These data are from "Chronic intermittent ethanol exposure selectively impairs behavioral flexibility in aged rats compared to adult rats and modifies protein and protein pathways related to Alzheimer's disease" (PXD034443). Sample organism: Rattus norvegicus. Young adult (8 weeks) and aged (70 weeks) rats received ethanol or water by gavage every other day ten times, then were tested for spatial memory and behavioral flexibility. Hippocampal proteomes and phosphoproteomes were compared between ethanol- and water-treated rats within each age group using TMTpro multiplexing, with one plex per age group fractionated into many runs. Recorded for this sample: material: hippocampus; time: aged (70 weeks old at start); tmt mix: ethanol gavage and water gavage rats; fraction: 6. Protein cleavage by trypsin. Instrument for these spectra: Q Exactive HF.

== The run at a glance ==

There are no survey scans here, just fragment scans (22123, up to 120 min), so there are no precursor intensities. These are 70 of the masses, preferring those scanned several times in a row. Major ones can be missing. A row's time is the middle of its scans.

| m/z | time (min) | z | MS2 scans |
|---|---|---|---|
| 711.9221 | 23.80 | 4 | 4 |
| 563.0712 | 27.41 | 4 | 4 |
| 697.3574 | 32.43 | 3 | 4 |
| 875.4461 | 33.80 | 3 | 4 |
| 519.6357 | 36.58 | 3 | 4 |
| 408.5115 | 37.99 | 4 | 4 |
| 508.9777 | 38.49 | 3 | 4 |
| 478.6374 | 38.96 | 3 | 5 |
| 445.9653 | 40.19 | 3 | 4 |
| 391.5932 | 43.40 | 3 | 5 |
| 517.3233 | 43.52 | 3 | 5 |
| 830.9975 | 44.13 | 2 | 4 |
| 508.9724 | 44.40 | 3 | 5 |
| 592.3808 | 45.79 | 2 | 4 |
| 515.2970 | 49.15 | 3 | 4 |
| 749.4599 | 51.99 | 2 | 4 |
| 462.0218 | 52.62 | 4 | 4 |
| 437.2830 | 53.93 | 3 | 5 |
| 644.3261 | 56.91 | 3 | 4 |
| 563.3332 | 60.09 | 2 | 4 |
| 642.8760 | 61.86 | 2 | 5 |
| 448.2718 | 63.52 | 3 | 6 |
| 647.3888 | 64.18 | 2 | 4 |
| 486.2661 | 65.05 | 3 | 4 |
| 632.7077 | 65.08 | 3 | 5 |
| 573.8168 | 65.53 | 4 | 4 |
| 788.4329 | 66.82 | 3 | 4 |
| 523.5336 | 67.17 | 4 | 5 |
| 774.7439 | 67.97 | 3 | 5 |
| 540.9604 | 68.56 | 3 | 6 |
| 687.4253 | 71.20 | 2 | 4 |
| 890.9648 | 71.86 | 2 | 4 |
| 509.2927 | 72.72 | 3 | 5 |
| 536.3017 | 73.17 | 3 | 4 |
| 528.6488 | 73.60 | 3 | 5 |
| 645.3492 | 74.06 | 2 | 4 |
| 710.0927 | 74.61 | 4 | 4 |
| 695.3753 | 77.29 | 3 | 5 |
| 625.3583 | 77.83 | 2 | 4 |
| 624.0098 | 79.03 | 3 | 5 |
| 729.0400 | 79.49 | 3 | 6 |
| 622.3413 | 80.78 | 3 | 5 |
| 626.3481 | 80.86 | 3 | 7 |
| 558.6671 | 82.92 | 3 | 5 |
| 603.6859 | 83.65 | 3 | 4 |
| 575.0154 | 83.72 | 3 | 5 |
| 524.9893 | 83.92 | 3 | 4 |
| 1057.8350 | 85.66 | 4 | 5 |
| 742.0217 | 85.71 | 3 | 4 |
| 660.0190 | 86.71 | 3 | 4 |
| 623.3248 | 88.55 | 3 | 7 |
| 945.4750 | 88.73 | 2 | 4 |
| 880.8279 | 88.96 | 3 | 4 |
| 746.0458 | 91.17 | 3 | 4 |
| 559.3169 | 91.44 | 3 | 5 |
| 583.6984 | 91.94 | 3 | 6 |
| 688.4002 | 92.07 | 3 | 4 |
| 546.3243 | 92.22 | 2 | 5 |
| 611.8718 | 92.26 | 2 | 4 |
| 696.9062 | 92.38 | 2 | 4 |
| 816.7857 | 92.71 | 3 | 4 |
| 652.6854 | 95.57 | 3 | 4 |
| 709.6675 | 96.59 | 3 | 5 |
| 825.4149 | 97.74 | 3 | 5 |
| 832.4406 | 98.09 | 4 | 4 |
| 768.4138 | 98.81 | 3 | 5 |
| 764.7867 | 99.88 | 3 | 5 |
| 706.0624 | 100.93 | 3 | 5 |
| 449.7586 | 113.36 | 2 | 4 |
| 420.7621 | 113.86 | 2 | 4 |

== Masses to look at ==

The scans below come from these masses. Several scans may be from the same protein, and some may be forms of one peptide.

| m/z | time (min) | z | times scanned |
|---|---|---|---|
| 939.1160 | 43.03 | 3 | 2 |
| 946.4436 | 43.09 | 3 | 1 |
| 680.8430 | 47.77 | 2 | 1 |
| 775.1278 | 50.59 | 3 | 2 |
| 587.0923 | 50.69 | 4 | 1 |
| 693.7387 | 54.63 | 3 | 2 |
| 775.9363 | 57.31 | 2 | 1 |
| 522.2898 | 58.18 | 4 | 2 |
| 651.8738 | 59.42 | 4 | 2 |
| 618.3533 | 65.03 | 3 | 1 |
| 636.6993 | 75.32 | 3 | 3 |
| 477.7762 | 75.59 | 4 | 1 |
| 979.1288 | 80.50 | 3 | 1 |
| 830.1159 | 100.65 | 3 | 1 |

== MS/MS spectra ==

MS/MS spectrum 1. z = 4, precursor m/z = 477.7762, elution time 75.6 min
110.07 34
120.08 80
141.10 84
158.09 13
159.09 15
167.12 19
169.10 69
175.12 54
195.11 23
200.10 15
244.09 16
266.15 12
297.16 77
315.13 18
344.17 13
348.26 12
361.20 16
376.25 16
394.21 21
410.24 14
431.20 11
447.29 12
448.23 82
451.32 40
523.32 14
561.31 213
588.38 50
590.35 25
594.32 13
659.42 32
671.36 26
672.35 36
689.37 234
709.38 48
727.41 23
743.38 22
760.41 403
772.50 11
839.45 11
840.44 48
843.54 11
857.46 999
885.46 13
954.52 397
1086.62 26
Call: (+304.21)-AADFIDQALAHK(+304.21)
Estimated probability: 90%
Close rivals: n/a
Fragment matches: 110.07 (imm(H)), 120.08 (imm(F)), 348.26 (a1), 376.25 (b1), 447.29 (b2), 451.32 (y1), 588.38 (y2), 659.42 (y3), 709.38 (b4), 772.50 (y4), 843.54 (y5), 1086.62 (y7)

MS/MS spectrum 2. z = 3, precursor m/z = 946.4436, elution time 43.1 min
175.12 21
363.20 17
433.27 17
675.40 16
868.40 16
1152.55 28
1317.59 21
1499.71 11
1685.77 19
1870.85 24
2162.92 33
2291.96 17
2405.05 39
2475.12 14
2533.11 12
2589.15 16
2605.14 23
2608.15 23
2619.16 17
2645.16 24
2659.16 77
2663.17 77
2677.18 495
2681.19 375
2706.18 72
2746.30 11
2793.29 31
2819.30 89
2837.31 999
Call: (+304.21)-QLEQQSAVC(+57.02)EGEGQVTSTSESTR, carrying a sodium ion in place of a proton (+21.982 Da) at an undetermined site
Estimated probability: 40%
Close rivals: something unlisted - 60%
Fragment matches: 175.12 (y1), 363.20 (y3), 433.27 (b1), 675.40 (b3), 868.40 (y8), 1152.55 (y11), 1499.71 (b10), 1685.77 (b12), 1870.85 (b14), 2162.92 (y20), 2291.96 (y21), 2405.05 (y22), 2475.12 (b20), 2837.31 (precursor)

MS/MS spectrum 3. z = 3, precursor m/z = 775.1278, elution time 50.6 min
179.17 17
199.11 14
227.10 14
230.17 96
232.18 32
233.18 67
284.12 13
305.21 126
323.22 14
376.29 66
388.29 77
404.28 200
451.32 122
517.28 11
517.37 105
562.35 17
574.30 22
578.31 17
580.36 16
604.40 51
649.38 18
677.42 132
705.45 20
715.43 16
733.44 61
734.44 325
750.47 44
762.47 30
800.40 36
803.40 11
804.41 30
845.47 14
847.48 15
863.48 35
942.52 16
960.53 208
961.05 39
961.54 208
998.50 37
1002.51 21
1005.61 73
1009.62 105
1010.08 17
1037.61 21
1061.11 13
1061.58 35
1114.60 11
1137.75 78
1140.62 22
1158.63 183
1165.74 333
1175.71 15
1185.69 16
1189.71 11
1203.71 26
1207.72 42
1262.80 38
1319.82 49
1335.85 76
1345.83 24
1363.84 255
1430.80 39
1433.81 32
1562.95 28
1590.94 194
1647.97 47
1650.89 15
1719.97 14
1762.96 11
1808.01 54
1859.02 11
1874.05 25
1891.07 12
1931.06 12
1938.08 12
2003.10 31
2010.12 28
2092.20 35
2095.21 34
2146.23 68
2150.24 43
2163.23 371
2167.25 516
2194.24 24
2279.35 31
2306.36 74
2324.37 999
Call: (+304.21)-VLSEK(+304.21)PTPEGPEK(+304.21)
Estimated probability: 99%
Close rivals: n/a
Fragment matches: 284.12 (internal PEG), 305.21 (tag ion), 376.29 (a1), 404.28 (b1), 451.32 (y1), 517.37 (b2), 562.35 (y2-18), 580.36 (y2), 604.40 (b3), 649.38 (internal SEK(+304.21)), 677.42 (y3), 705.45 (a4), 715.43 (b4-18), 733.44 (b4), 734.44 (y4), 762.47 (internal LSEK(+304.21)), 845.47 (y5-18), 863.48 (y5), 942.52 (y6-18), 960.53 (y6), 961.54 (y6 13C), 1061.58 (y7), 1137.75 (a5), 1140.62 (y8-18), 1158.63 (y8), 1165.74 (b5), 1262.80 (b6), 1335.85 (a7), 1345.83 (b7-18), 1363.84 (b7), 1590.94 (y9), 1719.97 (y10)

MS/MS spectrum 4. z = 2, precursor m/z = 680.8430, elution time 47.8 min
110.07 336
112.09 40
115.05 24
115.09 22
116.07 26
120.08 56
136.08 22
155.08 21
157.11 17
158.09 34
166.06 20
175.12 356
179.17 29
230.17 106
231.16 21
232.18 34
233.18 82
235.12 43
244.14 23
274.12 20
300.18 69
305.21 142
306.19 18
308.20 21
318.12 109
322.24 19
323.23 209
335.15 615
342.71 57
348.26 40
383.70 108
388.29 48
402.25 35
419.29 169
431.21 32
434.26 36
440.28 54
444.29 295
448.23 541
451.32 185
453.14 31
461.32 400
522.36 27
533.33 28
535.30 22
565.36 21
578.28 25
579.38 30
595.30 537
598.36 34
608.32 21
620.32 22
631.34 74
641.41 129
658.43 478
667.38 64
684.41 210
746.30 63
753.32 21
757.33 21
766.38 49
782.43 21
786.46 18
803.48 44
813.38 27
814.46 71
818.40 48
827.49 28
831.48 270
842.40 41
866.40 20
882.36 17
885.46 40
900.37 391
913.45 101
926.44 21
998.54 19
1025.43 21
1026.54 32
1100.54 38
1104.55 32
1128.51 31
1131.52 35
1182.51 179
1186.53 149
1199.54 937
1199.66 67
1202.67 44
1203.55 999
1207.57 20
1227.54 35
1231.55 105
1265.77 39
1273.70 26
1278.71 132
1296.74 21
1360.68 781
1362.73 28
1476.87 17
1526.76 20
Call: (+304.21)-RPGC(+47.98)FLC(+57.02)R
Estimated probability: 90%
Close rivals: n/a
Fragment matches: 112.09 (imm(R-17)), 120.08 (imm(F)), 157.11 (y1-18), 158.09 (y1-17), 175.12 (y1), 305.21 (tag ion), 318.12 (y2-17), 335.15 (y2), 383.70 (b4^2), 431.21 (y3-17), 448.23 (y3), 453.14 (internal PGC(+47.98)F), 461.32 (b1), 578.28 (y4-17), 595.30 (y4), 598.36 (b3-17), 746.30 (y5), 766.38 (b4), 885.46 (a5), 900.37 (y7), 913.45 (b5), 998.54 (a6), 1026.54 (b6), 1360.68 (precursor)

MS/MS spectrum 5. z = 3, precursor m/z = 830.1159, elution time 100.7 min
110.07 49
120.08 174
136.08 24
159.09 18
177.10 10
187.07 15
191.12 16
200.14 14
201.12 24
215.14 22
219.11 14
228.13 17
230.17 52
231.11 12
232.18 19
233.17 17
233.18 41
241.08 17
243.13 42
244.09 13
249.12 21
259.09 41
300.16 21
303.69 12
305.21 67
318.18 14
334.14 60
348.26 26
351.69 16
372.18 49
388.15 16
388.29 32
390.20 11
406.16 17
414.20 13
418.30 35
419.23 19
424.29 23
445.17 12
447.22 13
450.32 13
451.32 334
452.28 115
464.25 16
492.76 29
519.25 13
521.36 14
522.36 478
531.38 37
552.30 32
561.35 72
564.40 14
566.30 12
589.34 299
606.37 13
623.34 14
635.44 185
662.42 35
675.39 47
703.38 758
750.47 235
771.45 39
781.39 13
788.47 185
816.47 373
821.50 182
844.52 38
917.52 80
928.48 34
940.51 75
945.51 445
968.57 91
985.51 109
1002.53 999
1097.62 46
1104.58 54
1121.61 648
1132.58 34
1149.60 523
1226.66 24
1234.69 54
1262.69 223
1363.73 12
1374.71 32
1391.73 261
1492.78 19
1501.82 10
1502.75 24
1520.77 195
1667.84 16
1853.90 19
Call: (+304.21)-FHNLEGFLEEFADIAK(+304.21)
Estimated probability: 99%
Close rivals: n/a
Fragment matches: 110.07 (imm(H)), 120.08 (imm(F)), 187.07 (internal EG), 191.12 (internal FA-28), 200.14 (internal NL-28), 215.14 (internal LE-28), 219.11 (internal FA), 228.13 (internal NL), 241.08 (internal EE-18), 243.13 (internal LE), 259.09 (internal EE), 300.16 (internal LEG), 305.21 (tag ion), 318.18 (internal GFL), 334.14 (internal EGF), 372.18 (internal LEE), 388.15 (internal EEF-18), 390.20 (internal FLE), 406.16 (internal EEF), 414.20 (internal NLEG), 424.29 (a1), 447.22 (internal LEGF), 451.32 (y1), 452.28 (b1), 464.25 (b5-18^2), 492.76 (b6-18^2), 519.25 (internal FLEE), 522.36 (y2), 561.35 (a2), 566.30 (b7-18^2), 589.34 (b2), 623.34 (b8-17^2), 635.44 (y3), 675.39 (a3), 703.38 (b3), 750.47 (y4), 788.47 (a4), 816.47 (b4), 821.50 (y5), 917.52 (a5), 928.48 (b5-17), 945.51 (b5), 968.57 (y6), 985.51 (b6-17), 1002.53 (b6), 1097.62 (y7), 1121.61 (a7), 1132.58 (b7-17), 1149.60 (b7), 1226.66 (y8), 1234.69 (a8), 1262.69 (b8), 1363.73 (a9), 1374.71 (b9-17), 1391.73 (b9), 1492.78 (a10), 1502.75 (b10-18), 1520.77 (b10), 1667.84 (b11), 1853.90 (b13)

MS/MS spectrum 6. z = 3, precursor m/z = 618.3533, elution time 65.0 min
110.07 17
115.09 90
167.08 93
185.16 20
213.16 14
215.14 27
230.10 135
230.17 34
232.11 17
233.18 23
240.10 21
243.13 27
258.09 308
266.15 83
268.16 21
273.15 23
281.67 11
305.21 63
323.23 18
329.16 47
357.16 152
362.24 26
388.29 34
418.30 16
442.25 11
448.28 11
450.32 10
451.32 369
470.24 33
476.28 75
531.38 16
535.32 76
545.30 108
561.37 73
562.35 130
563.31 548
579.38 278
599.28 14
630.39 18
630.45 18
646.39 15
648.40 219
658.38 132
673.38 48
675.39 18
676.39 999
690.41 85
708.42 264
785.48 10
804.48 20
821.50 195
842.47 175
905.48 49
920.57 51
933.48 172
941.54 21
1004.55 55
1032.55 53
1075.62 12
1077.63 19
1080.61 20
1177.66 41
Call: (+304.21)-GNSLPC(+57.02)VLEQK(+304.21)
Estimated probability: 99%
Close rivals: n/a
Fragment matches: 185.16 (internal VL-28), 213.16 (internal VL), 215.14 (internal LE-28), 230.10 (internal PC(+57.02)-28), 243.13 (internal LE), 258.09 (internal PC(+57.02)), 305.21 (tag ion), 357.16 (internal PC(+57.02)V), 362.24 (b1), 448.28 (a2), 451.32 (y1), 470.24 (internal LPC(+57.02)V), 476.28 (b2), 535.32 (a3), 545.30 (b3-18), 561.37 (y2-18), 562.35 (y2-17), 563.31 (b3), 579.38 (y2), 599.28 (internal PC(+57.02)VLE), 648.40 (a4), 658.38 (b4-18), 676.39 (b4), 690.41 (y3-18), 708.42 (y3), 804.48 (y4-17), 821.50 (y4), 905.48 (a6), 920.57 (y5), 933.48 (b6), 1004.55 (a7), 1032.55 (b7), 1080.61 (y6), 1177.66 (y7)

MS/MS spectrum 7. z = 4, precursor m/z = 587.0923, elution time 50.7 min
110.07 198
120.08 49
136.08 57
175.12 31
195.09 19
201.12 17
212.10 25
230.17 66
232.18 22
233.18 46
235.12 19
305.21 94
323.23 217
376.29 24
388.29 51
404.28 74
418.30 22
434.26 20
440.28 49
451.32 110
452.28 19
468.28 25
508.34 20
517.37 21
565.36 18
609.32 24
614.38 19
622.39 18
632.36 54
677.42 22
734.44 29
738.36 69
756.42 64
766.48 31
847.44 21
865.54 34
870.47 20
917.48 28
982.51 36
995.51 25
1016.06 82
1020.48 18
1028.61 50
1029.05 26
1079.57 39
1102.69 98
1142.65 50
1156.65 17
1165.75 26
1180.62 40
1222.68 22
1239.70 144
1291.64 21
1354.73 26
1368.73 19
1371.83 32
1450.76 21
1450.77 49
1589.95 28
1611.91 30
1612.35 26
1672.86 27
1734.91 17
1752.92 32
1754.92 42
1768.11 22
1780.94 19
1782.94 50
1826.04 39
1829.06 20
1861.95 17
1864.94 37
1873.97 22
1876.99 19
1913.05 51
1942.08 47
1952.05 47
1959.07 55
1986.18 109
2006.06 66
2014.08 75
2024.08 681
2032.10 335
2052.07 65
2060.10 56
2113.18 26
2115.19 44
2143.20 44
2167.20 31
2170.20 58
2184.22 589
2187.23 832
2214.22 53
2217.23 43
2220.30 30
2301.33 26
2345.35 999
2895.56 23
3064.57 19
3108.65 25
Call: (+304.21)-VLSEK(+304.21)PTPEGPEK(+304.21) and a sodium ion in place of a proton (+21.982 Da), position not fixed by the fragments
Estimated probability: 40%
Close rivals: something unlisted - 60%
Fragment matches: 305.21 (tag ion), 376.29 (a1), 404.28 (b1), 451.32 (y1), 517.37 (b2), 677.42 (y3), 734.44 (y4), 982.51 (y6), 1165.75 (b5), 1180.62 (y8), 1611.91 (b9), 1942.08 (y12), 2345.35 (precursor)

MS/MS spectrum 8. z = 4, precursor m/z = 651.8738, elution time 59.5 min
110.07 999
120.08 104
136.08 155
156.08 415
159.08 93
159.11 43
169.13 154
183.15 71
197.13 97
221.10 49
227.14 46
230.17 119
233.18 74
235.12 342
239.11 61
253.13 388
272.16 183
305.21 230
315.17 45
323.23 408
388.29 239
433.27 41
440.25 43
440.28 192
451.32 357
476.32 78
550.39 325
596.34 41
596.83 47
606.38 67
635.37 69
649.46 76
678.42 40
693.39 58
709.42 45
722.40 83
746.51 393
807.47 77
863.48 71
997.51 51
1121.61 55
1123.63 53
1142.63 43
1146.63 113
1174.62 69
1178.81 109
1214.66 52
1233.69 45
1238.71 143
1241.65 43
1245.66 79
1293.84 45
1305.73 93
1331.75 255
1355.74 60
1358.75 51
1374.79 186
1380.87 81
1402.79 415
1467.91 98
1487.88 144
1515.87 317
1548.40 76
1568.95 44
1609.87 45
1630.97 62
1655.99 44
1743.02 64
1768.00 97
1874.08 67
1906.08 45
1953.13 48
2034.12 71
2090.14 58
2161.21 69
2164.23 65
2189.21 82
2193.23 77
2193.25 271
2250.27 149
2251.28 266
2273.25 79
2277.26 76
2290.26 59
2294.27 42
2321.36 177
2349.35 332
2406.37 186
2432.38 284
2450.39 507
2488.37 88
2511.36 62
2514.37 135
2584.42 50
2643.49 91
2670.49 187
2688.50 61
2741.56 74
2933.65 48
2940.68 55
Call: SALLSVQYSSTSSDK(+304.21)PVVK(+304.21)
Estimated probability: 99%
Close rivals: n/a
Fragment matches: 136.08 (imm(Y)), 159.08 (b2), 272.16 (b3), 305.21 (tag ion), 451.32 (y1), 550.39 (y2), 649.46 (y3), 746.51 (y4), 1178.81 (y5), 1293.84 (y6), 1380.87 (y7), 1467.91 (y8), 1568.95 (y9), 1655.99 (y10), 1743.02 (y11), 1906.08 (y12), 2034.12 (y13)

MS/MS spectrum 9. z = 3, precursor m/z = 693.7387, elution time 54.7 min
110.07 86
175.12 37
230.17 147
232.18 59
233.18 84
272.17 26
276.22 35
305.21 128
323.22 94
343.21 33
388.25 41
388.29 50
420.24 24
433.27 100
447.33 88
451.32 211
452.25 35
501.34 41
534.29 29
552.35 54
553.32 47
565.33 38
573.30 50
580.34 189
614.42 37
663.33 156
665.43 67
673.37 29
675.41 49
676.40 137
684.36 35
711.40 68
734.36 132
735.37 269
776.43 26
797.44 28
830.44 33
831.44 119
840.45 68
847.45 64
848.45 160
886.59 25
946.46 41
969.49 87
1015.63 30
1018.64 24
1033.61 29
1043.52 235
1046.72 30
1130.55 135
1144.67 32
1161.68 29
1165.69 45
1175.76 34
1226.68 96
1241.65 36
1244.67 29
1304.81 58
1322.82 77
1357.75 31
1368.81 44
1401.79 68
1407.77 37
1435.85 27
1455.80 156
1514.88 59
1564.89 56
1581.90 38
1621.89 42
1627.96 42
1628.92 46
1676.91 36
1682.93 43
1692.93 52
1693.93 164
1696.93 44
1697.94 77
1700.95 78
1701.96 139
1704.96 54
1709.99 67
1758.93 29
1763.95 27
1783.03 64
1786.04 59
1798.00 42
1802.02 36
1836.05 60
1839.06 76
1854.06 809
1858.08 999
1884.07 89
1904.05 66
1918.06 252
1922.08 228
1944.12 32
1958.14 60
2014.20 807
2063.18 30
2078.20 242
Call: (+304.21)-M(+15.99)ILK(+304.21)EEMEK(+304.21)
Estimated probability: 90%
Close rivals: n/a
Fragment matches: 305.21 (tag ion), 451.32 (y1), 452.25 (b1), 501.34 (b2-64), 565.33 (b2), 614.42 (b3-64), 676.40 (b6-17^2), 711.40 (y3), 840.45 (y4), 969.49 (y5), 1046.72 (b4-64), 1175.76 (b5-64), 1304.81 (b6-64), 1368.81 (b6), 1401.79 (y6), 1435.85 (b7-64), 1514.88 (y7), 1564.89 (b8-64), 1627.96 (y8)
Looks chimeric with: (+304.21)-DGGEALVSPDGTVTEAPR (3+, m/z 692.36): 175.12 (y1), 272.17 (y2), 343.21 (y3), 534.29 (b3), 573.30 (y5), 663.33 (b4), 734.36 (b5), 830.44 (y8), 847.45 (b6)

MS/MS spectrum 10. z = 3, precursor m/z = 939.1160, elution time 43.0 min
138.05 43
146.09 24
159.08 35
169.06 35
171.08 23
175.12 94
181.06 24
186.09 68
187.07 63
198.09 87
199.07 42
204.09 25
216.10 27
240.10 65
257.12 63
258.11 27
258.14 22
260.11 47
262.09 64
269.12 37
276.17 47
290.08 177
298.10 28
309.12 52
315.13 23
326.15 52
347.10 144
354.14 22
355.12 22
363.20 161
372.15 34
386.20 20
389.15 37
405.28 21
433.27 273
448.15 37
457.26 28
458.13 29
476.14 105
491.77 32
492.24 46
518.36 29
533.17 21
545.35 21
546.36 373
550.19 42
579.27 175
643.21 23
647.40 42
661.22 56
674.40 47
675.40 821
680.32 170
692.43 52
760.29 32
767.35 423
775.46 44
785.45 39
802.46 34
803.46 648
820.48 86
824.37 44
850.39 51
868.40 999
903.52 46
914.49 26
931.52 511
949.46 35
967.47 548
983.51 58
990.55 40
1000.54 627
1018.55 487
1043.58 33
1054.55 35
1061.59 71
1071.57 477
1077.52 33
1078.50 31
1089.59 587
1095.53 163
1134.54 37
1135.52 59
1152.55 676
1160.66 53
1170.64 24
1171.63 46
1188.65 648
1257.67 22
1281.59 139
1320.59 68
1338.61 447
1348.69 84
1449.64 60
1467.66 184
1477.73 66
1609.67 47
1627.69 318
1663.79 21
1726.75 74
Call: (+304.21)-QLEQQSAVC(+57.02)EGEGQVTSTSESTR
Estimated probability: 99%
Close rivals: n/a
Fragment matches: 159.08 (internal SA), 169.06 (internal EG-18), 175.12 (y1), 186.09 (internal GQ), 187.07 (internal EG), 198.09 (internal QS-18), 216.10 (internal QS), 240.10 (internal EQ-18), 257.12 (internal QQ), 258.11 (internal EQ), 260.11 (internal VC(+57.02)), 262.09 (internal C(+57.02)E-28), 276.17 (y2), 290.08 (internal C(+57.02)E), 315.13 (internal EGQ), 347.10 (internal C(+57.02)EG), 363.20 (y3), 372.15 (internal GEGQ), 386.20 (internal QSAV), 389.15 (internal VC(+57.02)E), 405.28 (a1), 433.27 (b1), 476.14 (internal C(+57.02)EGE), 492.24 (y4), 518.36 (a2), 546.36 (b2), 579.27 (y5), 647.40 (a3), 675.40 (b3), 680.32 (y6), 767.35 (y7), 775.46 (a4), 785.45 (b4-18), 803.46 (b4), 850.39 (y8-18), 868.40 (y8), 903.52 (a5), 914.49 (b5-17), 931.52 (b5), 949.46 (y9-18), 967.47 (y9), 990.55 (a6), 1000.54 (b6-18), 1018.55 (b6), 1061.59 (a7), 1071.57 (b7-18), 1077.52 (y10-18), 1078.50 (y10-17), 1089.59 (b7), 1095.53 (y10), 1134.54 (y11-18), 1135.52 (y11-17), 1152.55 (y11), 1160.66 (a8), 1170.64 (b8-18), 1171.63 (b8-17), 1188.65 (b8), 1281.59 (y12), 1338.61 (y13), 1348.69 (b9), 1449.64 (y14-18), 1467.66 (y14), 1477.73 (b10), 1609.67 (y15-18), 1627.69 (y15), 1663.79 (b12), 1726.75 (y16)

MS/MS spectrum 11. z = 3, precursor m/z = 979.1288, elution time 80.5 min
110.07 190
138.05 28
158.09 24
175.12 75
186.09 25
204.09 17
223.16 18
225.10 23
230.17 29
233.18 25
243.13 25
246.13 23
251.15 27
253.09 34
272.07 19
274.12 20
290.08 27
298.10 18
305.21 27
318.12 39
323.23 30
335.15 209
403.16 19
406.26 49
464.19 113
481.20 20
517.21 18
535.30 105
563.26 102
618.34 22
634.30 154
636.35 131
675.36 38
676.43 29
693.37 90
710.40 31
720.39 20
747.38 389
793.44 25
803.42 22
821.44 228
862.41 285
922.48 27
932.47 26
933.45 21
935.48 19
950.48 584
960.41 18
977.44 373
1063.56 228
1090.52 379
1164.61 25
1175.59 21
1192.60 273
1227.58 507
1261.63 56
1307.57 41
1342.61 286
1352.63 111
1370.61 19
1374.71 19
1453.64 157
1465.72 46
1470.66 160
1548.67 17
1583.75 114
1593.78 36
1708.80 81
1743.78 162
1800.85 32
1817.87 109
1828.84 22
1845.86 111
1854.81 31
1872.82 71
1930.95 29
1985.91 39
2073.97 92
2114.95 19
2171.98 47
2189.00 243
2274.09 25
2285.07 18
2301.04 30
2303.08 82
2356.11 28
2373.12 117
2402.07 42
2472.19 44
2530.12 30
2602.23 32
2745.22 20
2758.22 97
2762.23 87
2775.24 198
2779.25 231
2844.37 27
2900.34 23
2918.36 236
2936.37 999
Call: (+304.21)-TETGQELEC(+57.02)LQDHLDDLAVEC(+57.02)R
Estimated probability: 99%
Close rivals: n/a
Fragment matches: 110.07 (imm(H)), 158.09 (y1-17), 175.12 (y1), 186.09 (internal GQ), 223.16 (internal HL-28), 225.10 (internal DH-28), 243.13 (internal EL), 246.13 (internal C(+57.02)L-28), 251.15 (internal HL), 253.09 (internal DH), 272.07 (internal EC(+57.02)-18), 274.12 (internal C(+57.02)L), 290.08 (internal EC(+57.02)), 305.21 (tag ion), 318.12 (y2-17), 335.15 (y2), 403.16 (internal LEC(+57.02)), 406.26 (b1), 464.19 (y3), 481.20 (internal DHLD), 517.21 (internal C(+57.02)LQD), 535.30 (b2), 563.26 (y4), 618.34 (b3-18), 634.30 (y5), 636.35 (b3), 675.36 (b4-18), 693.37 (b4), 747.38 (y6), 793.44 (a5), 803.42 (b5-18), 821.44 (b5), 862.41 (y7), 922.48 (a6), 932.47 (b6-18), 933.45 (b6-17), 950.48 (b6), 960.41 (y8-17), 977.44 (y8), 1063.56 (b7), 1090.52 (y9), 1164.61 (a8), 1192.60 (b8), 1227.58 (y10), 1342.61 (y11), 1352.63 (b9), 1453.64 (y12-17), 1465.72 (b10), 1470.66 (y12), 1583.75 (y13), 1593.78 (b11), 1708.80 (b12), 1743.78 (y14), 1817.87 (a13), 1828.84 (b13-17), 1845.86 (b13), 1854.81 (y15-18), 1872.82 (y15), 1985.91 (y16), 2073.97 (b15), 2114.95 (y17), 2171.98 (b16-17), 2189.00 (b16), 2285.07 (b17-17), 2356.11 (b18-17), 2373.12 (b18), 2472.19 (b19), 2530.12 (y21)

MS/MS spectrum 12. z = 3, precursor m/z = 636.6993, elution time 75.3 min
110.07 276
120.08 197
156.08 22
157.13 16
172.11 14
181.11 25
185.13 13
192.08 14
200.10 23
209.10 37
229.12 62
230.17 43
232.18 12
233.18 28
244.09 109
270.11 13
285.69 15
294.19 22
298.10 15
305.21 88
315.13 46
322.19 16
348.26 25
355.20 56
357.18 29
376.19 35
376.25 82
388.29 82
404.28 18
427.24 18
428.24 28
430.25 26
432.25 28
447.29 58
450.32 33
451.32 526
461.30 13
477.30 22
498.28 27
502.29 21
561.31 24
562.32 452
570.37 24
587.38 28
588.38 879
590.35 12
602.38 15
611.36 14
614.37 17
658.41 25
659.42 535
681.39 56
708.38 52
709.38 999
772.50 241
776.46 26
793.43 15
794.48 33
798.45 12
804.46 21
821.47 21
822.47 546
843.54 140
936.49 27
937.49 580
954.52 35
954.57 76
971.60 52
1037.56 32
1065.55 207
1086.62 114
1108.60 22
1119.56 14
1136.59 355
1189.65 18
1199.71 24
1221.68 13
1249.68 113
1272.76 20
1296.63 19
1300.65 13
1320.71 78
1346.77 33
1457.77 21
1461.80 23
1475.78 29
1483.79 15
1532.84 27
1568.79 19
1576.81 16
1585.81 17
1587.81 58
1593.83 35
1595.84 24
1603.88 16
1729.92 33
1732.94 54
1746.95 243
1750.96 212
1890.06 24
The same neutral mass as scan 1, at another charge and at about the same time. Shared peaks include that scan's b2, b4, y1, y2, y3, y4, y5 and y7.
Call: (+304.21)-AADFIDQALAHK(+304.21)
Estimated probability: 99%
Close rivals: n/a
Fragment matches: 110.07 (imm(H)), 120.08 (imm(F)), 157.13 (internal AL-28), 172.11 (internal QA-28), 181.11 (internal AH-28), 185.13 (internal AL), 200.10 (internal QA), 209.10 (internal AH), 229.12 (internal ID), 244.09 (internal DQ), 305.21 (tag ion), 315.13 (internal DQA), 322.19 (internal LAH), 348.26 (a1), 357.18 (internal IDQ), 376.19 (internal DFI), 376.25 (b1), 447.29 (b2), 451.32 (y1), 562.32 (b3), 570.37 (y2-18), 588.38 (y2), 659.42 (y3), 681.39 (a4), 709.38 (b4), 772.50 (y4), 794.48 (a5), 804.46 (b5-18), 822.47 (b5), 843.54 (y5), 937.49 (b6), 954.57 (y6-17), 971.60 (y6), 1037.56 (a7), 1065.55 (b7), 1086.62 (y7), 1108.60 (a8), 1119.56 (b8-17), 1136.59 (b8), 1199.71 (y8), 1221.68 (a9), 1249.68 (b9), 1320.71 (b10), 1346.77 (y9), 1457.77 (b11), 1461.80 (y10), 1532.84 (y11)

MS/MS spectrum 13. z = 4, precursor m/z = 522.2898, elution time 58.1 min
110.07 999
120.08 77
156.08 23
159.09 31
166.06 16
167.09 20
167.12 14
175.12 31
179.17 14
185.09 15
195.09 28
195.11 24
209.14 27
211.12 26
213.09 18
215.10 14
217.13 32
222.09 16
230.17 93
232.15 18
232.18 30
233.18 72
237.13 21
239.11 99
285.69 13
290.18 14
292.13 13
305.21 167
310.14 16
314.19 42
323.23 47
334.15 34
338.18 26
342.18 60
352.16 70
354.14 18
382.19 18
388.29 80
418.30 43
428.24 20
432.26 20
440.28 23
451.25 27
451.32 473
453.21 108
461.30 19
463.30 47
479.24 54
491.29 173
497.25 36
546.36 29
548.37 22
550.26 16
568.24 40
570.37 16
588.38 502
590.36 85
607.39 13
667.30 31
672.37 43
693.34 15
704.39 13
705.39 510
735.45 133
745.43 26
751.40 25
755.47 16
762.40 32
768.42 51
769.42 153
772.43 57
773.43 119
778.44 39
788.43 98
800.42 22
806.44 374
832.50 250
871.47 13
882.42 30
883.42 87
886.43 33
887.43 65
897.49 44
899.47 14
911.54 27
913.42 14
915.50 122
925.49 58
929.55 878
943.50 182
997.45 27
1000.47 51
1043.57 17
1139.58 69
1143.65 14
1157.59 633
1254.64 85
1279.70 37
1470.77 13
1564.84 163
Call: (+304.21)-WVDTHVDPPFHK(+304.21)
Estimated probability: 99%
Close rivals: n/a
Fragment matches: 110.07 (imm(H)), 120.08 (imm(F)), 159.09 (imm(W)), 167.12 (internal PP-28), 185.09 (internal DP-28), 195.11 (internal PP), 209.14 (internal HV-28), 211.12 (internal TH-28), 213.09 (internal DP), 215.10 (internal VD), 237.13 (internal HV), 239.11 (internal TH), 305.21 (tag ion), 310.14 (internal DPP), 338.18 (internal THV), 342.18 (internal PPF), 352.16 (internal HVD), 354.14 (internal DTH), 382.19 (internal PFH), 451.32 (y1), 453.21 (internal VDTH), 463.30 (a1), 479.24 (internal PPFH), 491.29 (b1), 570.37 (y2-18), 588.38 (y2), 590.36 (b2), 705.39 (b3), 735.45 (y3), 778.44 (a4), 788.43 (b4-18), 806.44 (b4), 832.50 (y4), 915.50 (a5), 925.49 (b5-18), 929.55 (y5), 943.50 (b5), 1043.57 (precursor^2), 1139.58 (b7-18), 1143.65 (y7), 1157.59 (b7), 1254.64 (b8)

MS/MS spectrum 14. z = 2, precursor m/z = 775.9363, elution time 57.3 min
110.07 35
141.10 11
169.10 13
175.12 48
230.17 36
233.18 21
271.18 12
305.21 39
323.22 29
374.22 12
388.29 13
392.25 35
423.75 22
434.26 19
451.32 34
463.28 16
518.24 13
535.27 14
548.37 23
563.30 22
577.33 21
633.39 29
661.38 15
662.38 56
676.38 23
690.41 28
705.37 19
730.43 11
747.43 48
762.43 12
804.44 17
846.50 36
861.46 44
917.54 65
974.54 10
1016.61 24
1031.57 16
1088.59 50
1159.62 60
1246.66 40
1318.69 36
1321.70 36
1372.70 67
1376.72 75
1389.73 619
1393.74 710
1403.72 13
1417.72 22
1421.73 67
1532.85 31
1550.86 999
Call: (+304.21)-SAGGIGVAVSC(+57.02)IR
Estimated probability: 99%
Close rivals: n/a
Fragment matches: 175.12 (y1), 271.18 (y2-17), 305.21 (tag ion), 392.25 (b1), 463.28 (b2), 518.24 (y4-17), 535.27 (y4), 577.33 (b4), 690.41 (b5), 705.37 (y6), 747.43 (b6), 804.44 (y7), 846.50 (b7), 861.46 (y8), 917.54 (b8), 974.54 (y9), 1016.61 (b9), 1031.57 (y10), 1088.59 (y11), 1159.62 (y12), 1550.86 (precursor)

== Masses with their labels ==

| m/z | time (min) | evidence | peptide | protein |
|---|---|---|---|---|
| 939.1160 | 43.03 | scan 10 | (+304.21)-QLEQQSAVC(+57.02)EGEGQVTSTSESTR | Slk |
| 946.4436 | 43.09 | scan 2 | (+304.21)-QLEQQSAVC(+57.02)EGEGQVTSTSESTR, carrying a sodium ion in place of a proton (+21.982 Da) at an undetermined site (only a guess) | Slk, if the peptide is right |
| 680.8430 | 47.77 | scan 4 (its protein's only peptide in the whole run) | (+304.21)-RPGC(+47.98)FLC(+57.02)R | Prxl2a (rests on one peptide) |
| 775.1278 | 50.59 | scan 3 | (+304.21)-VLSEK(+304.21)PTPEGPEK(+304.21) | Slk |
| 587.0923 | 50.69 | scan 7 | (+304.21)-VLSEK(+304.21)PTPEGPEK(+304.21) plus a sodium ion in place of a proton (+21.982 Da), site not determined (only a guess) | Slk, if the peptide is right |
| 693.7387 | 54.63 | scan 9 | (+304.21)-M(+15.99)ILK(+304.21)EEMEK(+304.21) | Dmtn |
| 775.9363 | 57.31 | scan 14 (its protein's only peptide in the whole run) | (+304.21)-SAGGIGVAVSC(+57.02)IR | Rrm1 (rests on one peptide) |
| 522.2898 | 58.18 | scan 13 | (+304.21)-WVDTHVDPPFHK(+304.21) | Mdp1 |
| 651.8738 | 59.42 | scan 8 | SALLSVQYSSTSSDK(+304.21)PVVK(+304.21) | Hepacam |
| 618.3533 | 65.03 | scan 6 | (+304.21)-GNSLPC(+57.02)VLEQK(+304.21) | Dmtn |
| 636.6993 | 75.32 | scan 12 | (+304.21)-AADFIDQALAHK(+304.21) | Dusp3 |
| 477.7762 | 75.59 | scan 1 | (+304.21)-AADFIDQALAHK(+304.21) | Dusp3 |
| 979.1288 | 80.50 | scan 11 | (+304.21)-TETGQELEC(+57.02)LQDHLDDLAVEC(+57.02)R | Glg1 |
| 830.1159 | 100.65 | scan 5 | (+304.21)-FHNLEGFLEEFADIAK(+304.21) | Chd4 |

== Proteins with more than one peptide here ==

- Scans 3 and 10: 2 peptides of STE20-like serine/threonine-protein kinase (Slk, O08815). These scans cover residues 380-392 and 608-630 of its 1206 residues. Scans 2 and 7 may belong here too.
- Scans 6 and 9: 2 peptides of Dematin actin binding protein (Dmtn, A0A8I6AT61). These scans cover residues 251-259 and 331-341 of its 405 residues.